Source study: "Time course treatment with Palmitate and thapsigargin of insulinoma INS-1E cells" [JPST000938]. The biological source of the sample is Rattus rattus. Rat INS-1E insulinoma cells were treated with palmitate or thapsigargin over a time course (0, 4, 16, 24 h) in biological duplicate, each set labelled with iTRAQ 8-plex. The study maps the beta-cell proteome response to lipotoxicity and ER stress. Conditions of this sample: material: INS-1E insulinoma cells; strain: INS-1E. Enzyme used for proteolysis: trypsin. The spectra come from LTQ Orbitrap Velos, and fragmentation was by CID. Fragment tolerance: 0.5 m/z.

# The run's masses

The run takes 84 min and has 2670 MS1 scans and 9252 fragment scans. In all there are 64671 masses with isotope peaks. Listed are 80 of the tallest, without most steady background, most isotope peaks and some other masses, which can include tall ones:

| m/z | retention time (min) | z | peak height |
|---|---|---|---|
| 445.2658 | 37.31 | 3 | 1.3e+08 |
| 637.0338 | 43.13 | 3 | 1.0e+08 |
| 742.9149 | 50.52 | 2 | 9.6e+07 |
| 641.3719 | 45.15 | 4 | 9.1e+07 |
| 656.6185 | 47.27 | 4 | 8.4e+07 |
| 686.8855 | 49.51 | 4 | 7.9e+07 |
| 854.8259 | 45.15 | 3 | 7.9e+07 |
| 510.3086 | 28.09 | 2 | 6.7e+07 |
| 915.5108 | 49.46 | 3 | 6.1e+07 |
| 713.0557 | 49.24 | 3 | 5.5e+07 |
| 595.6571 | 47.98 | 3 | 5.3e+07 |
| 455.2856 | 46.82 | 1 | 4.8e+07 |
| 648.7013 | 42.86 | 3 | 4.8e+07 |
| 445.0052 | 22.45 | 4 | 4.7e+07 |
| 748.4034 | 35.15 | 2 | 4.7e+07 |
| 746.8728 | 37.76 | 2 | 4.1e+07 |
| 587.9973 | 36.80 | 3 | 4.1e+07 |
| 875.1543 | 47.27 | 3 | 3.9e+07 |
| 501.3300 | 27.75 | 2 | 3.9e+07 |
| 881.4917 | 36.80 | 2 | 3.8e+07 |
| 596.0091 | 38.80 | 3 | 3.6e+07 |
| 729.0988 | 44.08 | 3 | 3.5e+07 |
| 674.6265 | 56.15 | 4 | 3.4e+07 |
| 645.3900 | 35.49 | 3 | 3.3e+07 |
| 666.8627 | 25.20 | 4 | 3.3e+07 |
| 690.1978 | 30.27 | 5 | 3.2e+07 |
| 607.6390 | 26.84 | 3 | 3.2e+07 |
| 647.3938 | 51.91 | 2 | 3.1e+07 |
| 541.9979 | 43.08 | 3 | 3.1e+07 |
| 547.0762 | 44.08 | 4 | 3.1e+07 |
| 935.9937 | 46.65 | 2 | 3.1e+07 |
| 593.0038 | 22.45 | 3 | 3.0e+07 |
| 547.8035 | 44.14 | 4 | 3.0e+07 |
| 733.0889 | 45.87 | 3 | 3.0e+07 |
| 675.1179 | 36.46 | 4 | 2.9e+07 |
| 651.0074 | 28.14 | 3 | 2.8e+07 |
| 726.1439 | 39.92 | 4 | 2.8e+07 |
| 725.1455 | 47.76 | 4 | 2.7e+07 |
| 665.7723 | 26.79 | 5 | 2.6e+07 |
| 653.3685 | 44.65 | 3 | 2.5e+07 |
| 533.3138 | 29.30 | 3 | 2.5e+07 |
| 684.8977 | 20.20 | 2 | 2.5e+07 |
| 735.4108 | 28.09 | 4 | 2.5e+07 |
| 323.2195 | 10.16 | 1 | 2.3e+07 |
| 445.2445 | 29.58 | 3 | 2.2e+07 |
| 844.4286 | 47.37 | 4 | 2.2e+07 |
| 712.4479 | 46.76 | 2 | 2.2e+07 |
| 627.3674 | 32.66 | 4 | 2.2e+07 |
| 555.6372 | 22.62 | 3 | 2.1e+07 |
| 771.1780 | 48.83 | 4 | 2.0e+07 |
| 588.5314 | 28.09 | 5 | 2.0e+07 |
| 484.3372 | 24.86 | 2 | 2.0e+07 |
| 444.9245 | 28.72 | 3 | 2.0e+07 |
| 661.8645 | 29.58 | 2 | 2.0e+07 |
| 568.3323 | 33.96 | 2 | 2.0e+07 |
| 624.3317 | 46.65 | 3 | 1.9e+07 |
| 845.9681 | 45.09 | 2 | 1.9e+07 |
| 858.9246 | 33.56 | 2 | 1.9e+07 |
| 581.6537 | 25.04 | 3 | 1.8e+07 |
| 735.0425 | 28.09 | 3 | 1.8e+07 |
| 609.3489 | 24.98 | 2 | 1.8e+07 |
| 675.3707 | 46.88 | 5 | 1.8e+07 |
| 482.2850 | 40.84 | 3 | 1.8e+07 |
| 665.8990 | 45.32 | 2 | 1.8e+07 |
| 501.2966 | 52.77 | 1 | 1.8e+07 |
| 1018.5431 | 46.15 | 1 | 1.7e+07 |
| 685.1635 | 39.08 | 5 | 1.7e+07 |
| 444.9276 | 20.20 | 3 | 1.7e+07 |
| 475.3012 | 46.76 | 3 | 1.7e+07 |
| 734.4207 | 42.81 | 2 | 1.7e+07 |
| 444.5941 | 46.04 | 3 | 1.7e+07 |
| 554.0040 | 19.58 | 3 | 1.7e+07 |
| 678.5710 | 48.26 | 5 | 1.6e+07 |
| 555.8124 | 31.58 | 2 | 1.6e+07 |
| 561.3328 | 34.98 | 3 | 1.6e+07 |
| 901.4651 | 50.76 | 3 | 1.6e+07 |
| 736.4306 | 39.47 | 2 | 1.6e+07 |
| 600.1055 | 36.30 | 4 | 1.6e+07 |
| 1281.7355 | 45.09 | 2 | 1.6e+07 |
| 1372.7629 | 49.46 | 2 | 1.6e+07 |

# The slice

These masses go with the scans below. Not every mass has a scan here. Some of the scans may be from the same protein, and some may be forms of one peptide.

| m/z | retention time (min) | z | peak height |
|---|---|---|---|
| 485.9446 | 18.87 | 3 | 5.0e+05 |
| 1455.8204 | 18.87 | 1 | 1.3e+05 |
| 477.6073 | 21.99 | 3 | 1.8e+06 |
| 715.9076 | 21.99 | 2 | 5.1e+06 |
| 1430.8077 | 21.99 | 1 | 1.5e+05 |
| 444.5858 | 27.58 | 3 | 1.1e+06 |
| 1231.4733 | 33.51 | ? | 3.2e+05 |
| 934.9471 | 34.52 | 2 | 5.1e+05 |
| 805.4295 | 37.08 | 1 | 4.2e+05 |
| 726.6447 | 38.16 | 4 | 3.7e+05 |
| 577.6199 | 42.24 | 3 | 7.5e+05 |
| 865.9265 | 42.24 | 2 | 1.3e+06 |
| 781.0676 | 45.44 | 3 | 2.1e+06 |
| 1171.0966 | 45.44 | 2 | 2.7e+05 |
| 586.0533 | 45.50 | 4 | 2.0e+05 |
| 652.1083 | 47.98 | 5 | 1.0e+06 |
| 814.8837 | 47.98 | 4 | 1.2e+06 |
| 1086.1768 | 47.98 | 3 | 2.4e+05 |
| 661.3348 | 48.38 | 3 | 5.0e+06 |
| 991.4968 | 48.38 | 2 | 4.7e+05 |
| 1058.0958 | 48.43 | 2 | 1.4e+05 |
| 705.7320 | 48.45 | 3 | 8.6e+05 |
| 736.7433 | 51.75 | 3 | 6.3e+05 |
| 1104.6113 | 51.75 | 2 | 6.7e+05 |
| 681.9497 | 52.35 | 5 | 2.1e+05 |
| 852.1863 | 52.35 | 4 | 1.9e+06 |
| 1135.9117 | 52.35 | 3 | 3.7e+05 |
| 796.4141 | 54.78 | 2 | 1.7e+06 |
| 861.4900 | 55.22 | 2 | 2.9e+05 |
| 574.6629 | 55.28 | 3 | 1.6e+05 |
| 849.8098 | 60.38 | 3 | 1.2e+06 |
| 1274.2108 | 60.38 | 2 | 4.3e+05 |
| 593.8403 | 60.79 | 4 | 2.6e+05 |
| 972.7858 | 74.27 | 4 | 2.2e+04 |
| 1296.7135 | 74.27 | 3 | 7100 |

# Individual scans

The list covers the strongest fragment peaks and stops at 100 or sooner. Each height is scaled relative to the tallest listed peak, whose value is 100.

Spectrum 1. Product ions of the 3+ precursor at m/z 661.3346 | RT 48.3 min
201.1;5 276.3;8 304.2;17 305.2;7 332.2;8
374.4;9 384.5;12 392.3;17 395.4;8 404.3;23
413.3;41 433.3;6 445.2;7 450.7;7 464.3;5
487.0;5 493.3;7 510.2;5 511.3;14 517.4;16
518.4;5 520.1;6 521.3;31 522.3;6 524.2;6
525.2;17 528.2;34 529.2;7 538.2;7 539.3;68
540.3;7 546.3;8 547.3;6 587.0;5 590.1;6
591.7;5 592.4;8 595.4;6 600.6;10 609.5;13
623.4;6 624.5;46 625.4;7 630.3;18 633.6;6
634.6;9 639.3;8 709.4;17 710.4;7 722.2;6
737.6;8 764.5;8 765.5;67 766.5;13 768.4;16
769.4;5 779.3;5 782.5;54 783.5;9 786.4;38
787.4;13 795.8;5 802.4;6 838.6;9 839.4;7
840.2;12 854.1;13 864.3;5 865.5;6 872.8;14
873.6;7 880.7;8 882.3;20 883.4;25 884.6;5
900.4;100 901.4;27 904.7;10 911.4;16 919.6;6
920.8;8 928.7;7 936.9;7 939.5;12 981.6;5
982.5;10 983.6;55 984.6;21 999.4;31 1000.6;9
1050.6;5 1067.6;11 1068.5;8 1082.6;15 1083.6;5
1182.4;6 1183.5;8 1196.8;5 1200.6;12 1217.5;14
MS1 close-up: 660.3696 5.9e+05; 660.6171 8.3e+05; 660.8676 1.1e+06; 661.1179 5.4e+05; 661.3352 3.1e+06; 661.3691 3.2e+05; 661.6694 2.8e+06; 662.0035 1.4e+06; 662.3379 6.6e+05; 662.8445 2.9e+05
Peptide: (+304.21)-SFLIW(+31.99)VNEEDHTR
Reliability: 90%
Interpreted peaks: y(2) 276.3 | b(1) 392.3 | y(3) 413.3 | y(7)²⁺ 450.7 | y(4)-H2O 510.2 | y(4)-NH3 or a(2) 511.3 | b(2)-H2O 521.3 | b(2)-H2O 13C 522.3 | y(4) 528.2 | y(4) 13C 529.2 | b(2) 539.3 | b(2) 13C 540.3 | y(9)²⁺ 609.5 | a(3) 624.5 | y(5)-H2O 639.3 | b(4) 765.5 | b(4) 13C 766.5 | y(6) 786.4 | y(6) 13C 787.4 | y(12)²⁺ 795.8 | b(11)²⁺ 854.1 | y(7)-NH3 883.4 | y(7)-NH3 13C 884.6 | y(7) 900.4 | y(7) 13C 901.4 | b(12)²⁺ 904.7 | b(5) 983.6 | b(5) 13C 984.6 | y(8) 999.4 | y(8) 13C 1000.6 | b(6) 1082.6 | b(6) 13C 1083.6 | b(7) 1196.8 | y(9) 1217.5

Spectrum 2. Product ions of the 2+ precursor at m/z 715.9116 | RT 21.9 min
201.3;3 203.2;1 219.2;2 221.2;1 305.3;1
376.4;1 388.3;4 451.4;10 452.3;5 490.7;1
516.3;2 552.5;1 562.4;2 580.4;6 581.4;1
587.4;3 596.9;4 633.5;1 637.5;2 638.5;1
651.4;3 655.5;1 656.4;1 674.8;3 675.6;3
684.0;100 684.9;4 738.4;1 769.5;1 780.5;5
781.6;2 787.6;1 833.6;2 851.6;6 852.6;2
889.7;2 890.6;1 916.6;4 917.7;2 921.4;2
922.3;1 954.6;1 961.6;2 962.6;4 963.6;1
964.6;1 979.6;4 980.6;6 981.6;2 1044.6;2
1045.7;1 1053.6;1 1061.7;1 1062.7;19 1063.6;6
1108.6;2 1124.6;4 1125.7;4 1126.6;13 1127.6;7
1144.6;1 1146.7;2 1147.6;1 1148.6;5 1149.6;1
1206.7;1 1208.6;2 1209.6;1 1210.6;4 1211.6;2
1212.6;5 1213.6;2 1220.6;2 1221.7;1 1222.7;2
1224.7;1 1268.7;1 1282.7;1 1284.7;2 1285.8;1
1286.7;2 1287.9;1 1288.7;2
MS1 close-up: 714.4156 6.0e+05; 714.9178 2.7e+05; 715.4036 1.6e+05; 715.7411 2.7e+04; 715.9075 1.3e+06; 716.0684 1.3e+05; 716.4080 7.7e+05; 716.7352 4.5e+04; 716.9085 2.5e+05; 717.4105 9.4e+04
Peptide: (+304.21)-M(+15.99)QASIEK(+304.21)
Reliability: 90%
Interpreted peaks: y(1) 451.4 | b(1) 452.3 | b(3) 651.4 | y(3)-H2O 675.6 | y(4) 780.5 | y(4) 13C 781.6 | y(6) 979.6 | b(6) 980.6 | b(6) 13C 981.6

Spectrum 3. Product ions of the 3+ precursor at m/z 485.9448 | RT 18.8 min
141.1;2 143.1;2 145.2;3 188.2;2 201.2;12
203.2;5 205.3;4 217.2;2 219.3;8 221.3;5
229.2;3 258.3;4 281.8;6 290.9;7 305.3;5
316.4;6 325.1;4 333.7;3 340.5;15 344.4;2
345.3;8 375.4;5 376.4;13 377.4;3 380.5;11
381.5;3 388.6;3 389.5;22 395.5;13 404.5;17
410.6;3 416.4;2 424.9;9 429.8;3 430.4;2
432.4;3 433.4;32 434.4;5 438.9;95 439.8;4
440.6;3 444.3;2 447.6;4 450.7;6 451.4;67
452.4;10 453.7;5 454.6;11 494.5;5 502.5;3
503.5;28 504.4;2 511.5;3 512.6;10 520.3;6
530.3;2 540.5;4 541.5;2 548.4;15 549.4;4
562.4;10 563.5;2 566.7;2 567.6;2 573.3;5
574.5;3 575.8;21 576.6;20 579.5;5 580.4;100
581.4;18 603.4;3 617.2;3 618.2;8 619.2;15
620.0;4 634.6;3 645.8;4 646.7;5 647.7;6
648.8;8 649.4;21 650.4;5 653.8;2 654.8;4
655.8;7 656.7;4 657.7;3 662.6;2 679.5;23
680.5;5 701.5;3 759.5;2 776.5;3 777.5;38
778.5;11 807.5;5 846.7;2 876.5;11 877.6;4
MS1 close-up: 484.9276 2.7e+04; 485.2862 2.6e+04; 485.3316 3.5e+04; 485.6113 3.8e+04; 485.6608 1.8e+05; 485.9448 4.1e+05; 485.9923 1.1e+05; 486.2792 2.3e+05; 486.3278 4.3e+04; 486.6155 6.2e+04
Peptide: (+304.21)-QSEQVEK(+304.21)
Reliability: 99%
Interpreted peaks: y(3)²⁺ 340.5 | b(4)-H2O²⁺ 380.5 | b(4)²⁺ 389.5 | y(4)-H2O²⁺ 395.5 | y(4)²⁺ 404.5 | b(1) 433.4 | b(5)²⁺ 438.9 | y(1) 451.4 | y(1) 13C 452.4 | b(6)²⁺ or y(6)-H2O²⁺ 503.5 | y(6)²⁺ 512.6 | b(2) 520.3 | y(2)-H2O 562.4 | y(2) 580.4 | y(2) 13C 581.4 | b(3) 649.4 | b(3) 13C 650.4 | y(3) 679.5 | y(3) 13C 680.5 | b(4) 777.5 | b(4) 13C 778.5 | y(4) 807.5 | b(5) 876.5 | b(5) 13C 877.6

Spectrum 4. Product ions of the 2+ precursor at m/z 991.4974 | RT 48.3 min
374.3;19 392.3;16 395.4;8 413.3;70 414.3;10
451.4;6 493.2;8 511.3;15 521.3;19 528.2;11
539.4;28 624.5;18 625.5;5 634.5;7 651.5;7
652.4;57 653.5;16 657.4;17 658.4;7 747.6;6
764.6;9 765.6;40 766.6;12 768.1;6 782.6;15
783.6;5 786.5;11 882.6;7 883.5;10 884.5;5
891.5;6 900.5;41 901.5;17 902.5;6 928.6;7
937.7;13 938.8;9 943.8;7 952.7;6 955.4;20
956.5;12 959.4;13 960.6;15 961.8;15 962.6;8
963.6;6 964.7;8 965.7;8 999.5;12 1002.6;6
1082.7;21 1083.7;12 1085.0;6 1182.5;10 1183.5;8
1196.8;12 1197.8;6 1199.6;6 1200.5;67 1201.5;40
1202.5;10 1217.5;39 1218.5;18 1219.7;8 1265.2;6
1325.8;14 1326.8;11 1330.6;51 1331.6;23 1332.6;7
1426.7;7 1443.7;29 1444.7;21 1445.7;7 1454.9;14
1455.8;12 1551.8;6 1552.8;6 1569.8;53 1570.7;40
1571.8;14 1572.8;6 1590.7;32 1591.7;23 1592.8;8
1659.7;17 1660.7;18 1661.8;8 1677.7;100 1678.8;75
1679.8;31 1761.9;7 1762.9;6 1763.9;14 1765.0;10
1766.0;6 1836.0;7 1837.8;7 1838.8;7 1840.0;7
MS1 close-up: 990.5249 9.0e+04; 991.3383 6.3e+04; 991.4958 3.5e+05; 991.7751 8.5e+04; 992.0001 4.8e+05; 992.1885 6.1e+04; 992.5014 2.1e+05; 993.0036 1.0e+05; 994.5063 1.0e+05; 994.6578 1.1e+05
The same neutral mass as scan 1, in a different charge state and at about the same time. The peaks in common include scan 1's b(6), b(7), y(3), y(4), y(6), y(7), y(8) and y(9).
Peptide: (+304.21)-SFLIW(+31.99)VNEEDHTR
Reliability: 90%
Interpreted peaks: b(1) 392.3 | y(3)-H2O 395.4 | y(3) 413.3 | y(3) 13C 414.3 | a(2) 511.3 | b(2)-H2O 521.3 | y(4) 528.2 | b(2) 539.4 | a(3) 624.5 | b(3)-H2O 634.5 | b(3) 652.4 | b(3) 13C 653.5 | y(5) 657.4 | y(5) 13C 658.4 | b(4)-H2O 747.6 | b(4) 765.6 | b(4) 13C 766.6 | y(6) 786.5 | y(7)-H2O 882.6 | y(7) 900.5 | y(7) 13C 901.5 | b(5)-H2O 965.7 | y(8) 999.5 | b(6) 1082.7 | b(6) 13C 1083.7 | b(7) 1196.8 | b(7) 13C 1197.8 | y(9)-H2O 1199.6 | y(9)-NH3 1200.5 | y(9)-NH3 13C 1201.5 | y(9) 1217.5 | y(9) 13C 1218.5 | b(8) 1325.8 | b(8) 13C 1326.8 | y(10) 1330.6 | y(10) 13C 1331.6 | y(11) 1443.7 | y(11) 13C 1444.7 | b(9) 1454.9 | b(9) 13C 1455.8 | b(10)-H2O 1551.8 | b(10)-NH3 1552.8 | b(10) 1569.8 | b(10) 13C 1570.7 | y(12) 1590.7 | y(12) 13C 1591.7

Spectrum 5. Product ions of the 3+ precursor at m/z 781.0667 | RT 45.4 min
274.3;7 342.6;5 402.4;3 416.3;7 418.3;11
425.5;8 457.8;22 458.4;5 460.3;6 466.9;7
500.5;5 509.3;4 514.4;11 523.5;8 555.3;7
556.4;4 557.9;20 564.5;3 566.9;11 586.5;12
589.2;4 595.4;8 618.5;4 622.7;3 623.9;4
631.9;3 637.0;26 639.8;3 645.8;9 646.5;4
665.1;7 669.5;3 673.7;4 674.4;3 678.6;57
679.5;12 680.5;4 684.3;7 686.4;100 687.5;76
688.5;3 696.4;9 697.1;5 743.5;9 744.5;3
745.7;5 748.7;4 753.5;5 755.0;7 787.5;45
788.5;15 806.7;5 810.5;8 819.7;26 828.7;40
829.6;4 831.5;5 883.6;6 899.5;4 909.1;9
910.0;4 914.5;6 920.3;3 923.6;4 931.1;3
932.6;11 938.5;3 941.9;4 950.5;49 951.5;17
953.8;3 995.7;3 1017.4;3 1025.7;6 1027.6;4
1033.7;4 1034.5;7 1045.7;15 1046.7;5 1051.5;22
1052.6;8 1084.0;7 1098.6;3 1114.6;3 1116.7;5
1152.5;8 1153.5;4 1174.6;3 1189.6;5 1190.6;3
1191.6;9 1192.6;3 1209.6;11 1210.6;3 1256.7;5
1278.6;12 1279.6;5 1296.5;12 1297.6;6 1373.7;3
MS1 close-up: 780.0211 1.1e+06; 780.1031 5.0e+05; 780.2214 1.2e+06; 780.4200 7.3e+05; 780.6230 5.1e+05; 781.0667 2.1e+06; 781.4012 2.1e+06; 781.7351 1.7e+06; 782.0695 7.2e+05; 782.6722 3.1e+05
Peptide: (+304.21)-LHEFTISGTTYTPEGEVR
Reliability: 99%
Interpreted peaks: y(2) 274.3 | b(1) 418.3 | y(4) 460.3 | b(2) 555.3 | b(7)²⁺ 566.9 | b(8)-H2O²⁺ 586.5 | b(9)-H2O²⁺ 637.0 | b(9)²⁺ 645.8 | b(3) 684.3 | y(6) 686.4 | b(10)²⁺ or y(13)-H2O²⁺ 696.4 | y(7) 787.5 | y(7) 13C 788.5 | b(12)-H2O²⁺ 819.7 | b(12)²⁺ 828.7 | b(4) 831.5 | b(5)-H2O 914.5 | b(5) or b(14)-H2O²⁺ 932.6 | y(8) 950.5 | y(8) 13C 951.5 | b(6)-H2O 1027.6 | b(6) 1045.7 | b(6) 13C 1046.7 | y(9) 1051.5 | y(9) 13C 1052.6 | b(17)²⁺ 1084.0 | y(10) 1152.5 | y(10) 13C 1153.5 | b(8) 1189.6 | b(8) 13C 1190.6 | y(11)-H2O 1191.6 | y(11) 1209.6 | y(11) 13C 1210.6 | y(12) 1296.5 | y(12) 13C 1297.6

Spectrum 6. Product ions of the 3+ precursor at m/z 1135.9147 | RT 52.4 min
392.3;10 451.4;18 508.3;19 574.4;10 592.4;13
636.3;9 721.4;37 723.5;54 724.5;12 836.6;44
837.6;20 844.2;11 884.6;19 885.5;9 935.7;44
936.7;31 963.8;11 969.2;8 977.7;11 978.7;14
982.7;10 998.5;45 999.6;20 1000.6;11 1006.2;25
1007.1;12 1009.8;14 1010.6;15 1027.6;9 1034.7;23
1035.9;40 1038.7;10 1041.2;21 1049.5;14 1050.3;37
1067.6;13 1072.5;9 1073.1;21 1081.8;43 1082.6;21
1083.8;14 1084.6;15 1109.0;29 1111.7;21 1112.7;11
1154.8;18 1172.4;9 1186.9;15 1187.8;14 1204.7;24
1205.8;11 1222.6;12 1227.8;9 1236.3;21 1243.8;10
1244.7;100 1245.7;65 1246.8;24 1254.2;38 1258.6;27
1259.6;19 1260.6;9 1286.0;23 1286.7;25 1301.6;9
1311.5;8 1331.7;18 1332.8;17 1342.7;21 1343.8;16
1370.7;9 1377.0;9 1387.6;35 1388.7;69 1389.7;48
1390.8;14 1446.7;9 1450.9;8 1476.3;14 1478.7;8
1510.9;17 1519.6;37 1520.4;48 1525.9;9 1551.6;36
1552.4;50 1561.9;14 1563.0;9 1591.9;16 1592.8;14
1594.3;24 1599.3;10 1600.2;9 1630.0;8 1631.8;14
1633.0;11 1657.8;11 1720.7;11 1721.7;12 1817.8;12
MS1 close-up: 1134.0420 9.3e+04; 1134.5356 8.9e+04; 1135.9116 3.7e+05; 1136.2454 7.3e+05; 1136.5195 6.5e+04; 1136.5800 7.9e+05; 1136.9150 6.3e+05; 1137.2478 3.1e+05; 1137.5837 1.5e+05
Peptide: (+304.21)-STVEYNIFEGM(+15.99)EC(+57.02)HGSPLVVISQGK(+304.21)
Reliability: 99%
Interpreted peaks: b(1) 392.3 | y(1) 451.4 | y(2) 508.3 | b(3)-H2O or y(8)²⁺ 574.4 | b(3) 592.4 | y(3) 636.3 | b(4) 721.4 | y(4) 723.5 | y(4) 13C 724.5 | y(5) 836.6 | y(5) 13C 837.6 | b(5) 884.6 | b(5) 13C 885.5 | y(6) 935.7 | y(6) 13C 936.7 | b(6) 998.5 | b(6) 13C 999.6 | b(14)²⁺ or y(16)²⁺ 1009.8 | y(7) 1034.7 | b(16)²⁺ 1081.8 | b(7) 1111.7 | b(7) 13C 1112.7 | b(18)²⁺ 1186.9 | y(19)²⁺ 1204.7 | b(19)²⁺ 1236.3 | y(9) 1244.7 | y(9) 13C 1245.7 | b(8) 1258.6 | b(8) 13C 1259.6 | b(20)²⁺ 1286.0 | y(10) 1331.7 | y(10) 13C 1332.8 | b(9) 1387.6 | y(11) 1388.7 | y(11) 13C 1389.7 | y(12) 1525.9 | b(11) 1591.9 | b(11) 13C 1592.8 | b(12) 1720.7 | b(12) 13C 1721.7

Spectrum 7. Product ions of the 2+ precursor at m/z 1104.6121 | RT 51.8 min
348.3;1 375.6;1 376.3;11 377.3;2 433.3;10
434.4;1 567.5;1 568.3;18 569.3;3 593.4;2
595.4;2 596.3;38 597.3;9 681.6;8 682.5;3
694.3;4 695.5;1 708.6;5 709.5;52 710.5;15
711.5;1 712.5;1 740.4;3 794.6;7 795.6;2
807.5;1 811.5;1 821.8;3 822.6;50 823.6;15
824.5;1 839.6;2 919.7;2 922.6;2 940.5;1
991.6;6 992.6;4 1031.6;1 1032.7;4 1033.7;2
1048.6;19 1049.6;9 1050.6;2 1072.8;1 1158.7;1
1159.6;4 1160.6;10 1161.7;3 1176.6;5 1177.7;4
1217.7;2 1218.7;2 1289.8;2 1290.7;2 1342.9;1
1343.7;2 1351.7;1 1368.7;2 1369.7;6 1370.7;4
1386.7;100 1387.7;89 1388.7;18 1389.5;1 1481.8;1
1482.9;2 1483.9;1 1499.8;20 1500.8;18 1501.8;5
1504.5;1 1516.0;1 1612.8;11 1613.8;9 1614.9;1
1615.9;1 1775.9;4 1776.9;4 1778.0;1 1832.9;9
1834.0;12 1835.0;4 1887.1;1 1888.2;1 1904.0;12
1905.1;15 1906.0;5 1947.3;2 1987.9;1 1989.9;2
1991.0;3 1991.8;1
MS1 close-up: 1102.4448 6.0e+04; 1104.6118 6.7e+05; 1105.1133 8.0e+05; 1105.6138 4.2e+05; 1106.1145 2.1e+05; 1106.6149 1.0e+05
Peptide: (+304.21)-AGYIIPLQGPSLTTTESR
Reliability: 99%
Interpreted peaks: b(1) 376.3 | b(1) 13C 377.3 | b(2) 433.3 | b(2) 13C 434.4 | a(3) 568.3 | b(3) 596.3 | b(3) 13C 597.3 | a(4) 681.6 | y(6) 694.3 | b(4) 709.5 | b(4) 13C 710.5 | a(5) 794.6 | b(5) 822.6 | b(5) 13C 823.6 | y(9) 991.6 | y(9) 13C 992.6 | b(7) 1032.7 | b(7) 13C 1033.7 | y(10) 1048.6 | y(10) 13C 1049.6 | y(11)-NH3 1159.6 | b(8) 1160.6 | b(8) 13C 1161.7 | y(11) 1176.6 | y(11) 13C 1177.7 | b(9) 1217.7 | b(9) 13C 1218.7 | y(12) 1289.8 | y(12) 13C 1290.7 | y(13)-H2O 1368.7 | y(13)-NH3 1369.7 | y(13)-NH3 13C 1370.7 | y(13) 1386.7 | y(13) 13C 1387.7 | y(14) 1499.8 | y(14) 13C 1500.8 | y(15) 1612.8 | y(15) 13C 1613.8 | b(13) 1615.9 | y(16) 1775.9 | y(16) 13C 1776.9 | y(17) 1832.9 | y(17) 13C 1834.0

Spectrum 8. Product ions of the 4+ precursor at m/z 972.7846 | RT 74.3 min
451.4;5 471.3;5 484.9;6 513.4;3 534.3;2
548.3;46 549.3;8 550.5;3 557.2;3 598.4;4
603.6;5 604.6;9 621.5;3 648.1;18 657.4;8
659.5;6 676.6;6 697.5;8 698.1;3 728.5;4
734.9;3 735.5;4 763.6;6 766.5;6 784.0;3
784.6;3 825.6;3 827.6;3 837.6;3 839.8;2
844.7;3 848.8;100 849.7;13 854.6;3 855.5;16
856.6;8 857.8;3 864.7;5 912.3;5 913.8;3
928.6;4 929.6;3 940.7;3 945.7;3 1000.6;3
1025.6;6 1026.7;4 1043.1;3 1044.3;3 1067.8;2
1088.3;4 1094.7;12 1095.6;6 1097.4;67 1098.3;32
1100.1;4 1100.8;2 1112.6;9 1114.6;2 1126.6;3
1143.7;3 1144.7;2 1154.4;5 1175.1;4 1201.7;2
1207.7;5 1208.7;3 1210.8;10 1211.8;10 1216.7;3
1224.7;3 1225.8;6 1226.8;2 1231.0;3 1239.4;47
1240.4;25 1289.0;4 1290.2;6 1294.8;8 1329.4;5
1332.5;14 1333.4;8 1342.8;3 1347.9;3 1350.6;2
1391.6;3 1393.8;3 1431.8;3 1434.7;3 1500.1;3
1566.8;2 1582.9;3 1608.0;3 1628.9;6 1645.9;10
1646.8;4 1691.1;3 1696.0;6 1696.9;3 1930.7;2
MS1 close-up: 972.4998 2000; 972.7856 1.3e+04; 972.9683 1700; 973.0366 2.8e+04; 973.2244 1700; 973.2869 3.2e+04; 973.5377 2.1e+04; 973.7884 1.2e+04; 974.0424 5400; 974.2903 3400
Peptide: (+304.21)-SAASYALGSISVGNLPEYLPFVLQEITSQPK(+304.21)
Reliability: 99%
Interpreted peaks: y(1) 451.4 | b(3) 534.3 | y(2) 548.3 | y(2) 13C 549.3 | b(4) 621.5 | y(3)-NH3 659.5 | y(3) 676.6 | y(4) 763.6 | b(5)-H2O 766.5 | b(5) 784.6 | b(15)²⁺ 848.8 | b(6) 855.5 | b(6) 13C 856.6 | y(5) 864.7 | b(8) 1025.6 | b(8) 13C 1026.7 | b(9)-H2O 1094.7 | b(9)-H2O 13C 1095.6 | y(16)²⁺ 1097.4 | b(9) 1112.6 | b(10)-H2O 1207.7 | b(10)-H2O 13C 1208.7 | y(18)²⁺ 1210.8 | y(8)-H2O 1216.7 | b(10) 1225.8 | b(10) 13C 1226.8 | y(19)²⁺ 1239.4 | y(20)²⁺ 1289.0 | b(11)-H2O 1294.8 | y(21)²⁺ 1332.5 | y(9) 1347.9 | b(12)-H2O 1393.8 | b(14) 1582.9 | y(12) 1691.1 | b(15) 1696.0 | b(15) 13C 1696.9

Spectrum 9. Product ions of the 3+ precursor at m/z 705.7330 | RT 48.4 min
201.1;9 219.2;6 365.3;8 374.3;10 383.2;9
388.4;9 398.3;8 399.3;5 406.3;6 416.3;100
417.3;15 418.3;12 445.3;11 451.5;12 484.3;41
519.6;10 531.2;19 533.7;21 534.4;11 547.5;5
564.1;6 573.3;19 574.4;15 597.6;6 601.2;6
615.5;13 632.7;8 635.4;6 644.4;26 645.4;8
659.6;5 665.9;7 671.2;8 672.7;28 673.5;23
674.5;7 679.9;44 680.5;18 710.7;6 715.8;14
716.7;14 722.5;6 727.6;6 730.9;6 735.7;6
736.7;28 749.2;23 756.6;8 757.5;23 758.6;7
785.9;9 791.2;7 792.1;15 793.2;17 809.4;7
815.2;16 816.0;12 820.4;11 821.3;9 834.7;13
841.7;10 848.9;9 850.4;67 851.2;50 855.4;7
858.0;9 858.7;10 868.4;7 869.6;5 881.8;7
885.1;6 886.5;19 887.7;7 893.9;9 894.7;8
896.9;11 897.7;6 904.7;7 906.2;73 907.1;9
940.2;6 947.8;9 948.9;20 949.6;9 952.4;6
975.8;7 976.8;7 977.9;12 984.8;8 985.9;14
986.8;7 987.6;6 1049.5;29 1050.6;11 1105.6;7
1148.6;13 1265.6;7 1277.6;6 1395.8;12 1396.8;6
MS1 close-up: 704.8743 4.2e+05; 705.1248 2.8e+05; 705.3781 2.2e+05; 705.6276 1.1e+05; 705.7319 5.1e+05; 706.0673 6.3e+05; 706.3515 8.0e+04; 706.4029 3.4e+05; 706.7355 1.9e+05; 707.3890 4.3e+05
Peptide: (+304.21)-TK(+304.21)EVYELLDSPGR
Reliability: 99%
Interpreted peaks: y(4)-H2O 398.3 | b(1) 406.3 | y(4) 416.3 | y(4) 13C 417.3 | b(3)²⁺ 484.3 | y(5) 531.2 | b(5)²⁺ 615.5 | y(6) 644.4 | y(6) 13C 645.4 | b(6)²⁺ 679.9 | b(7)-H2O²⁺ 727.6 | b(7)²⁺ 736.7 | y(7) 757.5 | y(7) 13C 758.6 | b(8)²⁺ 793.2 | b(9)-H2O²⁺ 841.7 | b(9)²⁺ 850.4 | y(12)²⁺ 855.4 | b(10)-H2O²⁺ 885.1 | y(8) 886.5 | b(3)-H2O 949.6 | y(9) 1049.5 | y(9) 13C 1050.6 | y(10) 1148.6 | y(11) 1277.6

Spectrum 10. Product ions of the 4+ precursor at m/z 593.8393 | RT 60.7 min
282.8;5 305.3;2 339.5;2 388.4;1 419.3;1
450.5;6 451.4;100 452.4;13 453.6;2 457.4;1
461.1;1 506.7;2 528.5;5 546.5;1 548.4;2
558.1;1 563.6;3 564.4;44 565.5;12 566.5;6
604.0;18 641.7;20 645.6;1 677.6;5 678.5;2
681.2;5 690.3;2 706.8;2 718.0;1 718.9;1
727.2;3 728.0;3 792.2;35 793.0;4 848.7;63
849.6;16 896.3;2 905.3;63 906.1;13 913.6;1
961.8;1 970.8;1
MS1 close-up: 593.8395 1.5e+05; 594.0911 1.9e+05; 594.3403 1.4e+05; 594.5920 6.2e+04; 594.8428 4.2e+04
Peptide: (+304.21)-NFEW(+31.99)VADRVELLLK(+304.21)
Reliability: 85%
Interpreted peaks: y(2)²⁺ 282.8 | y(1) 451.4 | y(1) 13C 452.4 | y(2) 564.4 | y(2) 13C 565.5 | y(3) 677.6 | y(9)²⁺ 681.2 | b(10)²⁺ 792.2 | b(11)²⁺ 848.7 | b(12)²⁺ 905.3

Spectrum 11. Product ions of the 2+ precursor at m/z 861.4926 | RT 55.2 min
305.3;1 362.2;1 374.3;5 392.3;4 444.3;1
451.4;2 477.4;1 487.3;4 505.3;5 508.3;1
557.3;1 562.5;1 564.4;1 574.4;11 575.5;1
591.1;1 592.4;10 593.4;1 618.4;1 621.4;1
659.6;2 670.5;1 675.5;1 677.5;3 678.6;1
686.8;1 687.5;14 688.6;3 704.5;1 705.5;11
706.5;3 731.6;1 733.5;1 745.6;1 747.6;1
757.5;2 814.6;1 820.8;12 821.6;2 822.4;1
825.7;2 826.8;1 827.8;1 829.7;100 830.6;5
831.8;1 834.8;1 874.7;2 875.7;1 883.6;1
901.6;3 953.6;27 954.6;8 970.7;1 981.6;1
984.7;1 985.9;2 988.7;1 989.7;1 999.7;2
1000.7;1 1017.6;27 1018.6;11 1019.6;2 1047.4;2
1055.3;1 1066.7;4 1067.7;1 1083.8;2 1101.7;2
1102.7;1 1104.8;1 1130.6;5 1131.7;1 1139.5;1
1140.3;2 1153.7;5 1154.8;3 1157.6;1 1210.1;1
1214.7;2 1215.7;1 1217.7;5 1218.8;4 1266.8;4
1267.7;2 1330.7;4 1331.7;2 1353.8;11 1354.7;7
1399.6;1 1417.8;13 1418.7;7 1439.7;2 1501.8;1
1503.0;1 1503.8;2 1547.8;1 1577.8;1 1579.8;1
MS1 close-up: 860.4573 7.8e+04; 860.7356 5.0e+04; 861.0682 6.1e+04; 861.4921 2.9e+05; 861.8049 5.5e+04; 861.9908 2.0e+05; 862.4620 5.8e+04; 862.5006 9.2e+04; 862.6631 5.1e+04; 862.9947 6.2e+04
Peptide: (+304.21)-SLSIPVSLLM(+15.99)GER
Reliability: 99%
Interpreted peaks: b(1) 392.3 | b(2)-H2O 487.3 | b(2) 505.3 | b(3)-H2O 574.4 | b(3)-H2O 13C 575.5 | b(3) 592.4 | b(3) 13C 593.4 | a(4) 677.5 | b(4)-H2O 687.5 | b(4)-H2O 13C 688.6 | b(4) 705.5 | b(4) 13C 706.5 | b(6) 901.6 | y(9) 1017.6 | y(9) 13C 1018.6 | b(8) 1101.7 | b(8) 13C 1102.7 | y(10) 1130.6 | y(10) 13C 1131.7 | y(11) 1217.7 | y(11) 13C 1218.8 | y(12) 1330.7 | y(12) 13C 1331.7

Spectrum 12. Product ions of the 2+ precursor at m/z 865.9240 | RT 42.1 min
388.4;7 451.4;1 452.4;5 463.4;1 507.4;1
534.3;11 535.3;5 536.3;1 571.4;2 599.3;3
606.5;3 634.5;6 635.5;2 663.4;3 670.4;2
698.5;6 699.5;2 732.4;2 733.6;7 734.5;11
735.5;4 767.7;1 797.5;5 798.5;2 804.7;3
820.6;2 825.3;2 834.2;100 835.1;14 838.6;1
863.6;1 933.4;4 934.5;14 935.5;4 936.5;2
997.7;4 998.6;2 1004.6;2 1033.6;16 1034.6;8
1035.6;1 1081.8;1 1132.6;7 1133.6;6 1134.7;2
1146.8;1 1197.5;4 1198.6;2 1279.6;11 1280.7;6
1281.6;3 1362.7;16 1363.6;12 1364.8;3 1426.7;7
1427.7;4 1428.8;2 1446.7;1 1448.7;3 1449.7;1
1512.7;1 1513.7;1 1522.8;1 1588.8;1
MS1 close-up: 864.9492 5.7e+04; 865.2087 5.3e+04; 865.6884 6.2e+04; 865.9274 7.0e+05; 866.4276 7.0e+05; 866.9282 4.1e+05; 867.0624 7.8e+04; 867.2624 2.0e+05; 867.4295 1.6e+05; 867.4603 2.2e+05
Peptide: (+304.21)-M(+15.99)FVVAEAEAGAC(+57.02)R
Reliability: 99%
Interpreted peaks: y(3)-H2O 388.4 | b(1) 452.4 | y(5) 534.3 | y(5) 13C 535.3 | a(2) 571.4 | b(2) 599.3 | y(6) 663.4 | a(3) 670.4 | b(3) 698.5 | b(3) 13C 699.5 | y(7) 734.5 | y(7) 13C 735.5 | b(4) 797.5 | b(4) 13C 798.5 | y(9) 934.5 | y(9) 13C 935.5 | b(6) 997.7 | b(6) 13C 998.6 | y(10) 1033.6 | y(10) 13C 1034.6 | y(11) 1132.6 | b(8) 1197.5 | b(8) 13C 1198.6 | y(12) 1279.6 | y(12) 13C 1280.7

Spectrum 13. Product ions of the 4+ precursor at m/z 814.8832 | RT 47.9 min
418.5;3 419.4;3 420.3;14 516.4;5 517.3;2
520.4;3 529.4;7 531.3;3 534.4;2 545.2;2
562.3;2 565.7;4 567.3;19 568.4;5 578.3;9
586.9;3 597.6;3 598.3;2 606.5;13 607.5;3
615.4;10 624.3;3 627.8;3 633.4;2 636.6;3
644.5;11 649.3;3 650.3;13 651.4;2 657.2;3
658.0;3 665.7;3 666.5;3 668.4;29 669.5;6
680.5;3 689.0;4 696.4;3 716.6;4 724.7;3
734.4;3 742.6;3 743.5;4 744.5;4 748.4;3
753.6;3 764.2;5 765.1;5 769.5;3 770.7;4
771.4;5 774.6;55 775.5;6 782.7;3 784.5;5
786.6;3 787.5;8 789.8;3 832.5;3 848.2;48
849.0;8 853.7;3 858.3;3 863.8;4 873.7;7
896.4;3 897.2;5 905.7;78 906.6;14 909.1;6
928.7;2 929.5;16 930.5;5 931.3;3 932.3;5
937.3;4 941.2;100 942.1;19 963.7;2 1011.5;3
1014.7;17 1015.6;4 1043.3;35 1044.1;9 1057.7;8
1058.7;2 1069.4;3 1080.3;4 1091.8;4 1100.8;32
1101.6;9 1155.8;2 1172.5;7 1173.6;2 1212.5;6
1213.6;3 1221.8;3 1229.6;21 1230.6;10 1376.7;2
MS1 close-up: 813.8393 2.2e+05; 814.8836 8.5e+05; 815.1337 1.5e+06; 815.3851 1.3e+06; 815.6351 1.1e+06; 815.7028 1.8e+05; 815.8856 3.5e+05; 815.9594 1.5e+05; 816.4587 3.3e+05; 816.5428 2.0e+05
Peptide: (+304.21)-DFTFNQDGFADFPDM(+15.99)VHELHQGGRR
Reliability: 99%
Interpreted peaks: b(1) 420.3 | b(2) 567.3 | b(2) 13C 568.4 | b(8)²⁺ 615.4 | b(3)-H2O 650.3 | b(3)-H2O 13C 651.4 | b(3) 668.4 | b(3) 13C 669.5 | y(13)²⁺ 774.6 | a(4) 787.5 | y(14)²⁺ 848.2 | y(15)²⁺ 905.7 | b(5) 929.5 | b(5) 13C 930.5 | y(16)²⁺ 941.2 | y(17)²⁺ 1014.7 | y(18)²⁺ 1043.3 | b(6) 1057.7 | b(6) 13C 1058.7 | y(19)²⁺ 1100.8 | b(7) 1172.5 | b(7) 13C 1173.6 | b(8) 1229.6 | b(8) 13C 1230.6 | b(9) 1376.7

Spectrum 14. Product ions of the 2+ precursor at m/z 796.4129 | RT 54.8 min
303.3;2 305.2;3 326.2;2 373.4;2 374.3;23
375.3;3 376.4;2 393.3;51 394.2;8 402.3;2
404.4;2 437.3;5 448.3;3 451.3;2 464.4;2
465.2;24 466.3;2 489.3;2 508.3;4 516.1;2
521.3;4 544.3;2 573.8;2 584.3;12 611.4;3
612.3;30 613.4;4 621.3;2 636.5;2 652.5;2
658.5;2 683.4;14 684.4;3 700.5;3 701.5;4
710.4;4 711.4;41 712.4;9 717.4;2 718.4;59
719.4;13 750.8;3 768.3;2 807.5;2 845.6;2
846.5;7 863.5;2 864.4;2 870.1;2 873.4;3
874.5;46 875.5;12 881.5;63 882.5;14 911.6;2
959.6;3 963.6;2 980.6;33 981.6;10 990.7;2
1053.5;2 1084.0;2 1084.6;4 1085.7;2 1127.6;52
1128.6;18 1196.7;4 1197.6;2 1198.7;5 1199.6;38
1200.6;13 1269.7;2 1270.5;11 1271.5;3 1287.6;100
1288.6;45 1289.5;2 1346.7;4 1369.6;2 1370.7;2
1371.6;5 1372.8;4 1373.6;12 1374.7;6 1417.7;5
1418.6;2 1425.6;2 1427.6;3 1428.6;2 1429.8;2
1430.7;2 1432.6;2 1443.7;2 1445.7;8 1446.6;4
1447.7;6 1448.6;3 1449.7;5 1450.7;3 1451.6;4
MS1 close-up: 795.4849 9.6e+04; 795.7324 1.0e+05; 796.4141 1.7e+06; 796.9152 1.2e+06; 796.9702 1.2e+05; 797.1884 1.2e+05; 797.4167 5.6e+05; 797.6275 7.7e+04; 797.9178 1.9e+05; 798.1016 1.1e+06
Peptide: no peptide assigned

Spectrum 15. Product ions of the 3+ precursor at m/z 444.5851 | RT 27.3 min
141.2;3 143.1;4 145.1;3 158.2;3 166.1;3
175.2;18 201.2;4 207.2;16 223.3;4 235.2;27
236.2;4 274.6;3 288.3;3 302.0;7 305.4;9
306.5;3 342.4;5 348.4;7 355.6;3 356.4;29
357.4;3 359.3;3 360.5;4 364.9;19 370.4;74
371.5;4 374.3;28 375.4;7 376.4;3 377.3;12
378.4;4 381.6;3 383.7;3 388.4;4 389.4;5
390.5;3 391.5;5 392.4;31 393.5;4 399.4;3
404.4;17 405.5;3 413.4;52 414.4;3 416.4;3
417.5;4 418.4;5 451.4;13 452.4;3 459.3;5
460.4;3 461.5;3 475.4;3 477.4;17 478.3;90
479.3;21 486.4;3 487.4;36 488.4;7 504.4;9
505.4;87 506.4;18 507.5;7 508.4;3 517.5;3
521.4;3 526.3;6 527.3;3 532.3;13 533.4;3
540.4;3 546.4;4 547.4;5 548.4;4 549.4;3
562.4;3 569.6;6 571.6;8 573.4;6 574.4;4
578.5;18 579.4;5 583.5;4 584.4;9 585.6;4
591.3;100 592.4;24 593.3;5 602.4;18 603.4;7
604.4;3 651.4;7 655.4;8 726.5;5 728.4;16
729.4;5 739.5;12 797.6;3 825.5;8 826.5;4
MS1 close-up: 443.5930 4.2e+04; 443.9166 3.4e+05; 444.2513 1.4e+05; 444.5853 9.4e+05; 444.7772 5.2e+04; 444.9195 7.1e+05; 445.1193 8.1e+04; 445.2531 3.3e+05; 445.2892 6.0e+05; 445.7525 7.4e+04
Peptide: (+304.21)-SIPHITSDR via the M+2 peak
Reliability: 99%
Interpreted peaks: y(1) 175.2 | y(6)²⁺ 364.9 | b(4)²⁺ 370.4 | y(3) 377.3 | y(3) 13C 378.4 | b(1) 392.4 | b(1) 13C 393.5 | y(7)-H2O²⁺ 404.4 | y(7)²⁺ 413.4 | a(2) or b(6)²⁺ 477.4 | y(4) 478.3 | y(4) 13C 479.3 | b(2)-H2O 487.4 | b(2)-H2O 13C 488.4 | b(2) 505.4 | b(2) 13C 506.4 | b(8)²⁺ 578.5 | b(3)-H2O 584.4 | b(3)-H2O 13C 585.6 | y(5) 591.3 | y(5) 13C 592.4 | b(3) 602.4 | b(3) 13C 603.4 | y(6) 728.4 | y(6) 13C 729.4 | b(4) 739.5 | y(7) 825.5 | y(7) 13C 826.5

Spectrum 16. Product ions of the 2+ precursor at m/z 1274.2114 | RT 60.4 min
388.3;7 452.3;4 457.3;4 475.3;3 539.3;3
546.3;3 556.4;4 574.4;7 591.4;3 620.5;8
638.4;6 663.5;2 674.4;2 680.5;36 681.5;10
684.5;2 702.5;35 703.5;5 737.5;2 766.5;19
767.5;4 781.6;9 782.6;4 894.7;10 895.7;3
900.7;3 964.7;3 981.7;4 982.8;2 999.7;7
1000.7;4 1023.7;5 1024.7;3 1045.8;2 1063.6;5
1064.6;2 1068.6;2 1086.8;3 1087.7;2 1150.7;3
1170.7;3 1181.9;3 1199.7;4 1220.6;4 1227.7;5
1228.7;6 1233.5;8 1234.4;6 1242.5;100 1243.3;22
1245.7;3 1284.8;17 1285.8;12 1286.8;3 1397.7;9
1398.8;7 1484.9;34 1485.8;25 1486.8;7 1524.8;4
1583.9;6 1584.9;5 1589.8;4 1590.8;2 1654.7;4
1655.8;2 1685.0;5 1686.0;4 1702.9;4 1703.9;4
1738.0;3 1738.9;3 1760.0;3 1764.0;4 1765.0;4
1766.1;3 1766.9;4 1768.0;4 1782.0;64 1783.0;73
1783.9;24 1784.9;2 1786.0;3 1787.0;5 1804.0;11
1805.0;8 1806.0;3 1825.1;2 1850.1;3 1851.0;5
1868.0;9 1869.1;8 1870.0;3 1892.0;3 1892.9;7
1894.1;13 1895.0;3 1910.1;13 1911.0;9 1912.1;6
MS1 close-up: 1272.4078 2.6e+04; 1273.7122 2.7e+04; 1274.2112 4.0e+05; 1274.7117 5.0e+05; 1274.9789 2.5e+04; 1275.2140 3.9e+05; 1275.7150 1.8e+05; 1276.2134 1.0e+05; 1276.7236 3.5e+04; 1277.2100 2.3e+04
Peptide: (+304.21)-M(+15.99)SVQPTVSLGGFEITPPVVLR
Reliability: 99%
Interpreted peaks: b(1) 452.3 | b(2) 539.3 | b(3)-H2O 620.5 | b(3) 638.4 | y(6) 680.5 | y(6) 13C 681.5 | b(4) 766.5 | b(4) 13C 767.5 | y(7) 781.6 | y(7) 13C 782.6 | y(8) 894.7 | y(8) 13C 895.7 | b(6) 964.7 | y(9) 1023.7 | y(9) 13C 1024.7 | b(7) 1063.6 | b(7) 13C 1064.6 | b(8) 1150.7 | y(10) 1170.7 | y(11) 1227.7 | b(9)-H2O 1245.7 | y(12) 1284.8 | y(12) 13C 1285.8 | y(13) 1397.7 | y(13) 13C 1398.8 | y(14) 1484.9 | y(14) 13C 1485.8 | b(12) 1524.8 | y(15) 1583.9 | y(15) 13C 1584.9 | y(16) 1685.0 | y(16) 13C 1686.0 | a(14) 1738.9 | y(17)-H2O 1764.0 | y(17) 1782.0 | y(17) 13C 1783.0 | b(15)-H2O 1850.1 | b(15)-NH3 1851.0 | b(15) 1868.0 | b(15) 13C 1869.1 | y(18)-H2O 1892.0 | y(18) 1910.1 | y(18) 13C 1911.0

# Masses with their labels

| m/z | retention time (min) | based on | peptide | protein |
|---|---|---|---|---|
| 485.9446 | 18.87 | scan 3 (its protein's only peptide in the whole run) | (+304.21)-QSEQVEK(+304.21) | Cltb (rests on one peptide) |
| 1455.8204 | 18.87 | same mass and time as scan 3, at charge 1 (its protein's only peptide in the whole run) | (+304.21)-QSEQVEK(+304.21) | Cltb (rests on one peptide) |
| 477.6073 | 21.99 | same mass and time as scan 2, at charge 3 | (+304.21)-M(+15.99)QASIEK(+304.21) | Npm1 |
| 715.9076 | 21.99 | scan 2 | (+304.21)-M(+15.99)QASIEK(+304.21) | Npm1 |
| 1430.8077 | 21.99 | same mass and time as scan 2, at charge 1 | (+304.21)-M(+15.99)QASIEK(+304.21) | Npm1 |
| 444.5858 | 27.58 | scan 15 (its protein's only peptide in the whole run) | (+304.21)-SIPHITSDR via the M+2 peak | Crmp1 (rests on one peptide) |
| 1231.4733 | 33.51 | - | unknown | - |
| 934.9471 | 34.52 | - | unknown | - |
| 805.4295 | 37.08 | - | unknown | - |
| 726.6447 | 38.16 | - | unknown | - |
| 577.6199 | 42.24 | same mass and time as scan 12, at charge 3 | (+304.21)-M(+15.99)FVVAEAEAGAC(+57.02)R | Atp2a3 |
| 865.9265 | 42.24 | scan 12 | (+304.21)-M(+15.99)FVVAEAEAGAC(+57.02)R | Atp2a3 |
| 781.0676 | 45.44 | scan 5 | (+304.21)-LHEFTISGTTYTPEGEVR | Atp2a3 |
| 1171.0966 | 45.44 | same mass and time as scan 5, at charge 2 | (+304.21)-LHEFTISGTTYTPEGEVR | Atp2a3 |
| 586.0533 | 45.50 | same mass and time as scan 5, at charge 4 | (+304.21)-LHEFTISGTTYTPEGEVR | Atp2a3 |
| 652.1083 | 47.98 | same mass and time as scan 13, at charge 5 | (+304.21)-DFTFNQDGFADFPDM(+15.99)VHELHQGGRR | Gaa |
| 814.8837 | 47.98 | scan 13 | (+304.21)-DFTFNQDGFADFPDM(+15.99)VHELHQGGRR | Gaa |
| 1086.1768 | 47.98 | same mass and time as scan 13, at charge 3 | (+304.21)-DFTFNQDGFADFPDM(+15.99)VHELHQGGRR | Gaa |
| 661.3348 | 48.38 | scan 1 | (+304.21)-SFLIW(+31.99)VNEEDHTR | Ckmt1 |
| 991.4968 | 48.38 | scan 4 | (+304.21)-SFLIW(+31.99)VNEEDHTR | Ckmt1 |
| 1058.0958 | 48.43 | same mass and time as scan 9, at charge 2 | (+304.21)-TK(+304.21)EVYELLDSPGR | Paics |
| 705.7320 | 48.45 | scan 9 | (+304.21)-TK(+304.21)EVYELLDSPGR | Paics |
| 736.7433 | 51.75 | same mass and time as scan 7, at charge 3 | (+304.21)-AGYIIPLQGPSLTTTESR | Gaa |
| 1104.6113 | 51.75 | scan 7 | (+304.21)-AGYIIPLQGPSLTTTESR | Gaa |
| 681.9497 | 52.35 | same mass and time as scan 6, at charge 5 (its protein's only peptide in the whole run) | (+304.21)-STVEYNIFEGM(+15.99)EC(+57.02)HGSPLVVISQGK(+304.21) | Crmp1 (rests on one peptide) |
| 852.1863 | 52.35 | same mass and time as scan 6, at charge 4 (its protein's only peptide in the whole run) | (+304.21)-STVEYNIFEGM(+15.99)EC(+57.02)HGSPLVVISQGK(+304.21) | Crmp1 (rests on one peptide) |
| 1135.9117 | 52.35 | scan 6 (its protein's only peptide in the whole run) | (+304.21)-STVEYNIFEGM(+15.99)EC(+57.02)HGSPLVVISQGK(+304.21) | Crmp1 (rests on one peptide) |
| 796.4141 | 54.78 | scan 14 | unknown | - |
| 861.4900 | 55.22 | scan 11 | (+304.21)-SLSIPVSLLM(+15.99)GER | Gaa |
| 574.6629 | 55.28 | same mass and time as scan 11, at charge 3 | (+304.21)-SLSIPVSLLM(+15.99)GER | Gaa |
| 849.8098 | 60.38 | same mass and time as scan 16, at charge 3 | (+304.21)-M(+15.99)SVQPTVSLGGFEITPPVVLR | Npm1 |
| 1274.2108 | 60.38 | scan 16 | (+304.21)-M(+15.99)SVQPTVSLGGFEITPPVVLR | Npm1 |
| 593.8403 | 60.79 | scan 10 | (+304.21)-NFEW(+31.99)VADRVELLLK(+304.21) | Paics |
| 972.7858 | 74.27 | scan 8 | (+304.21)-SAASYALGSISVGNLPEYLPFVLQEITSQPK(+304.21) | Cand1 |
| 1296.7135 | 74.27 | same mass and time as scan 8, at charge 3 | (+304.21)-SAASYALGSISVGNLPEYLPFVLQEITSQPK(+304.21) | Cand1 |

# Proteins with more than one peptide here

- Scans 2 and 16: 2 peptides of Nucleophosmin (Npm1, P13084, Rattus norvegicus). These scans cover residues 81-101 and 249-255 of its 292 residues.
- Scans 5 and 12: 2 peptides of Sarcoplasmic/endoplasmic reticulum calcium ATPase 3 (Atp2a3, P18596, Rattus norvegicus). These scans cover residues 366-396 of its 999 residues.
- Scans 6 and 15: 2 peptides of Dihydropyrimidinase-related protein 1 (Crmp1, Q62950, Rattus norvegicus). These scans cover residues 8-16 and 427-451 of its 572 residues.
- Scans 7, 11 and 13: 3 peptides of Lysosomal alpha-glucosidase (Gaa, Q6P7A9, Rattus norvegicus). These scans cover residues 413-437, 821-838 and 935-947 of its 953 residues.
- Scans 9 and 10: 2 peptides of Bifunctional phosphoribosylaminoimidazole carboxylase/phosphoribosylaminoimidazole succinocarboxamide synthetase (Paics, P51583, Rattus norvegicus). These scans cover residues 18-30 and 248-261 of its 425 residues.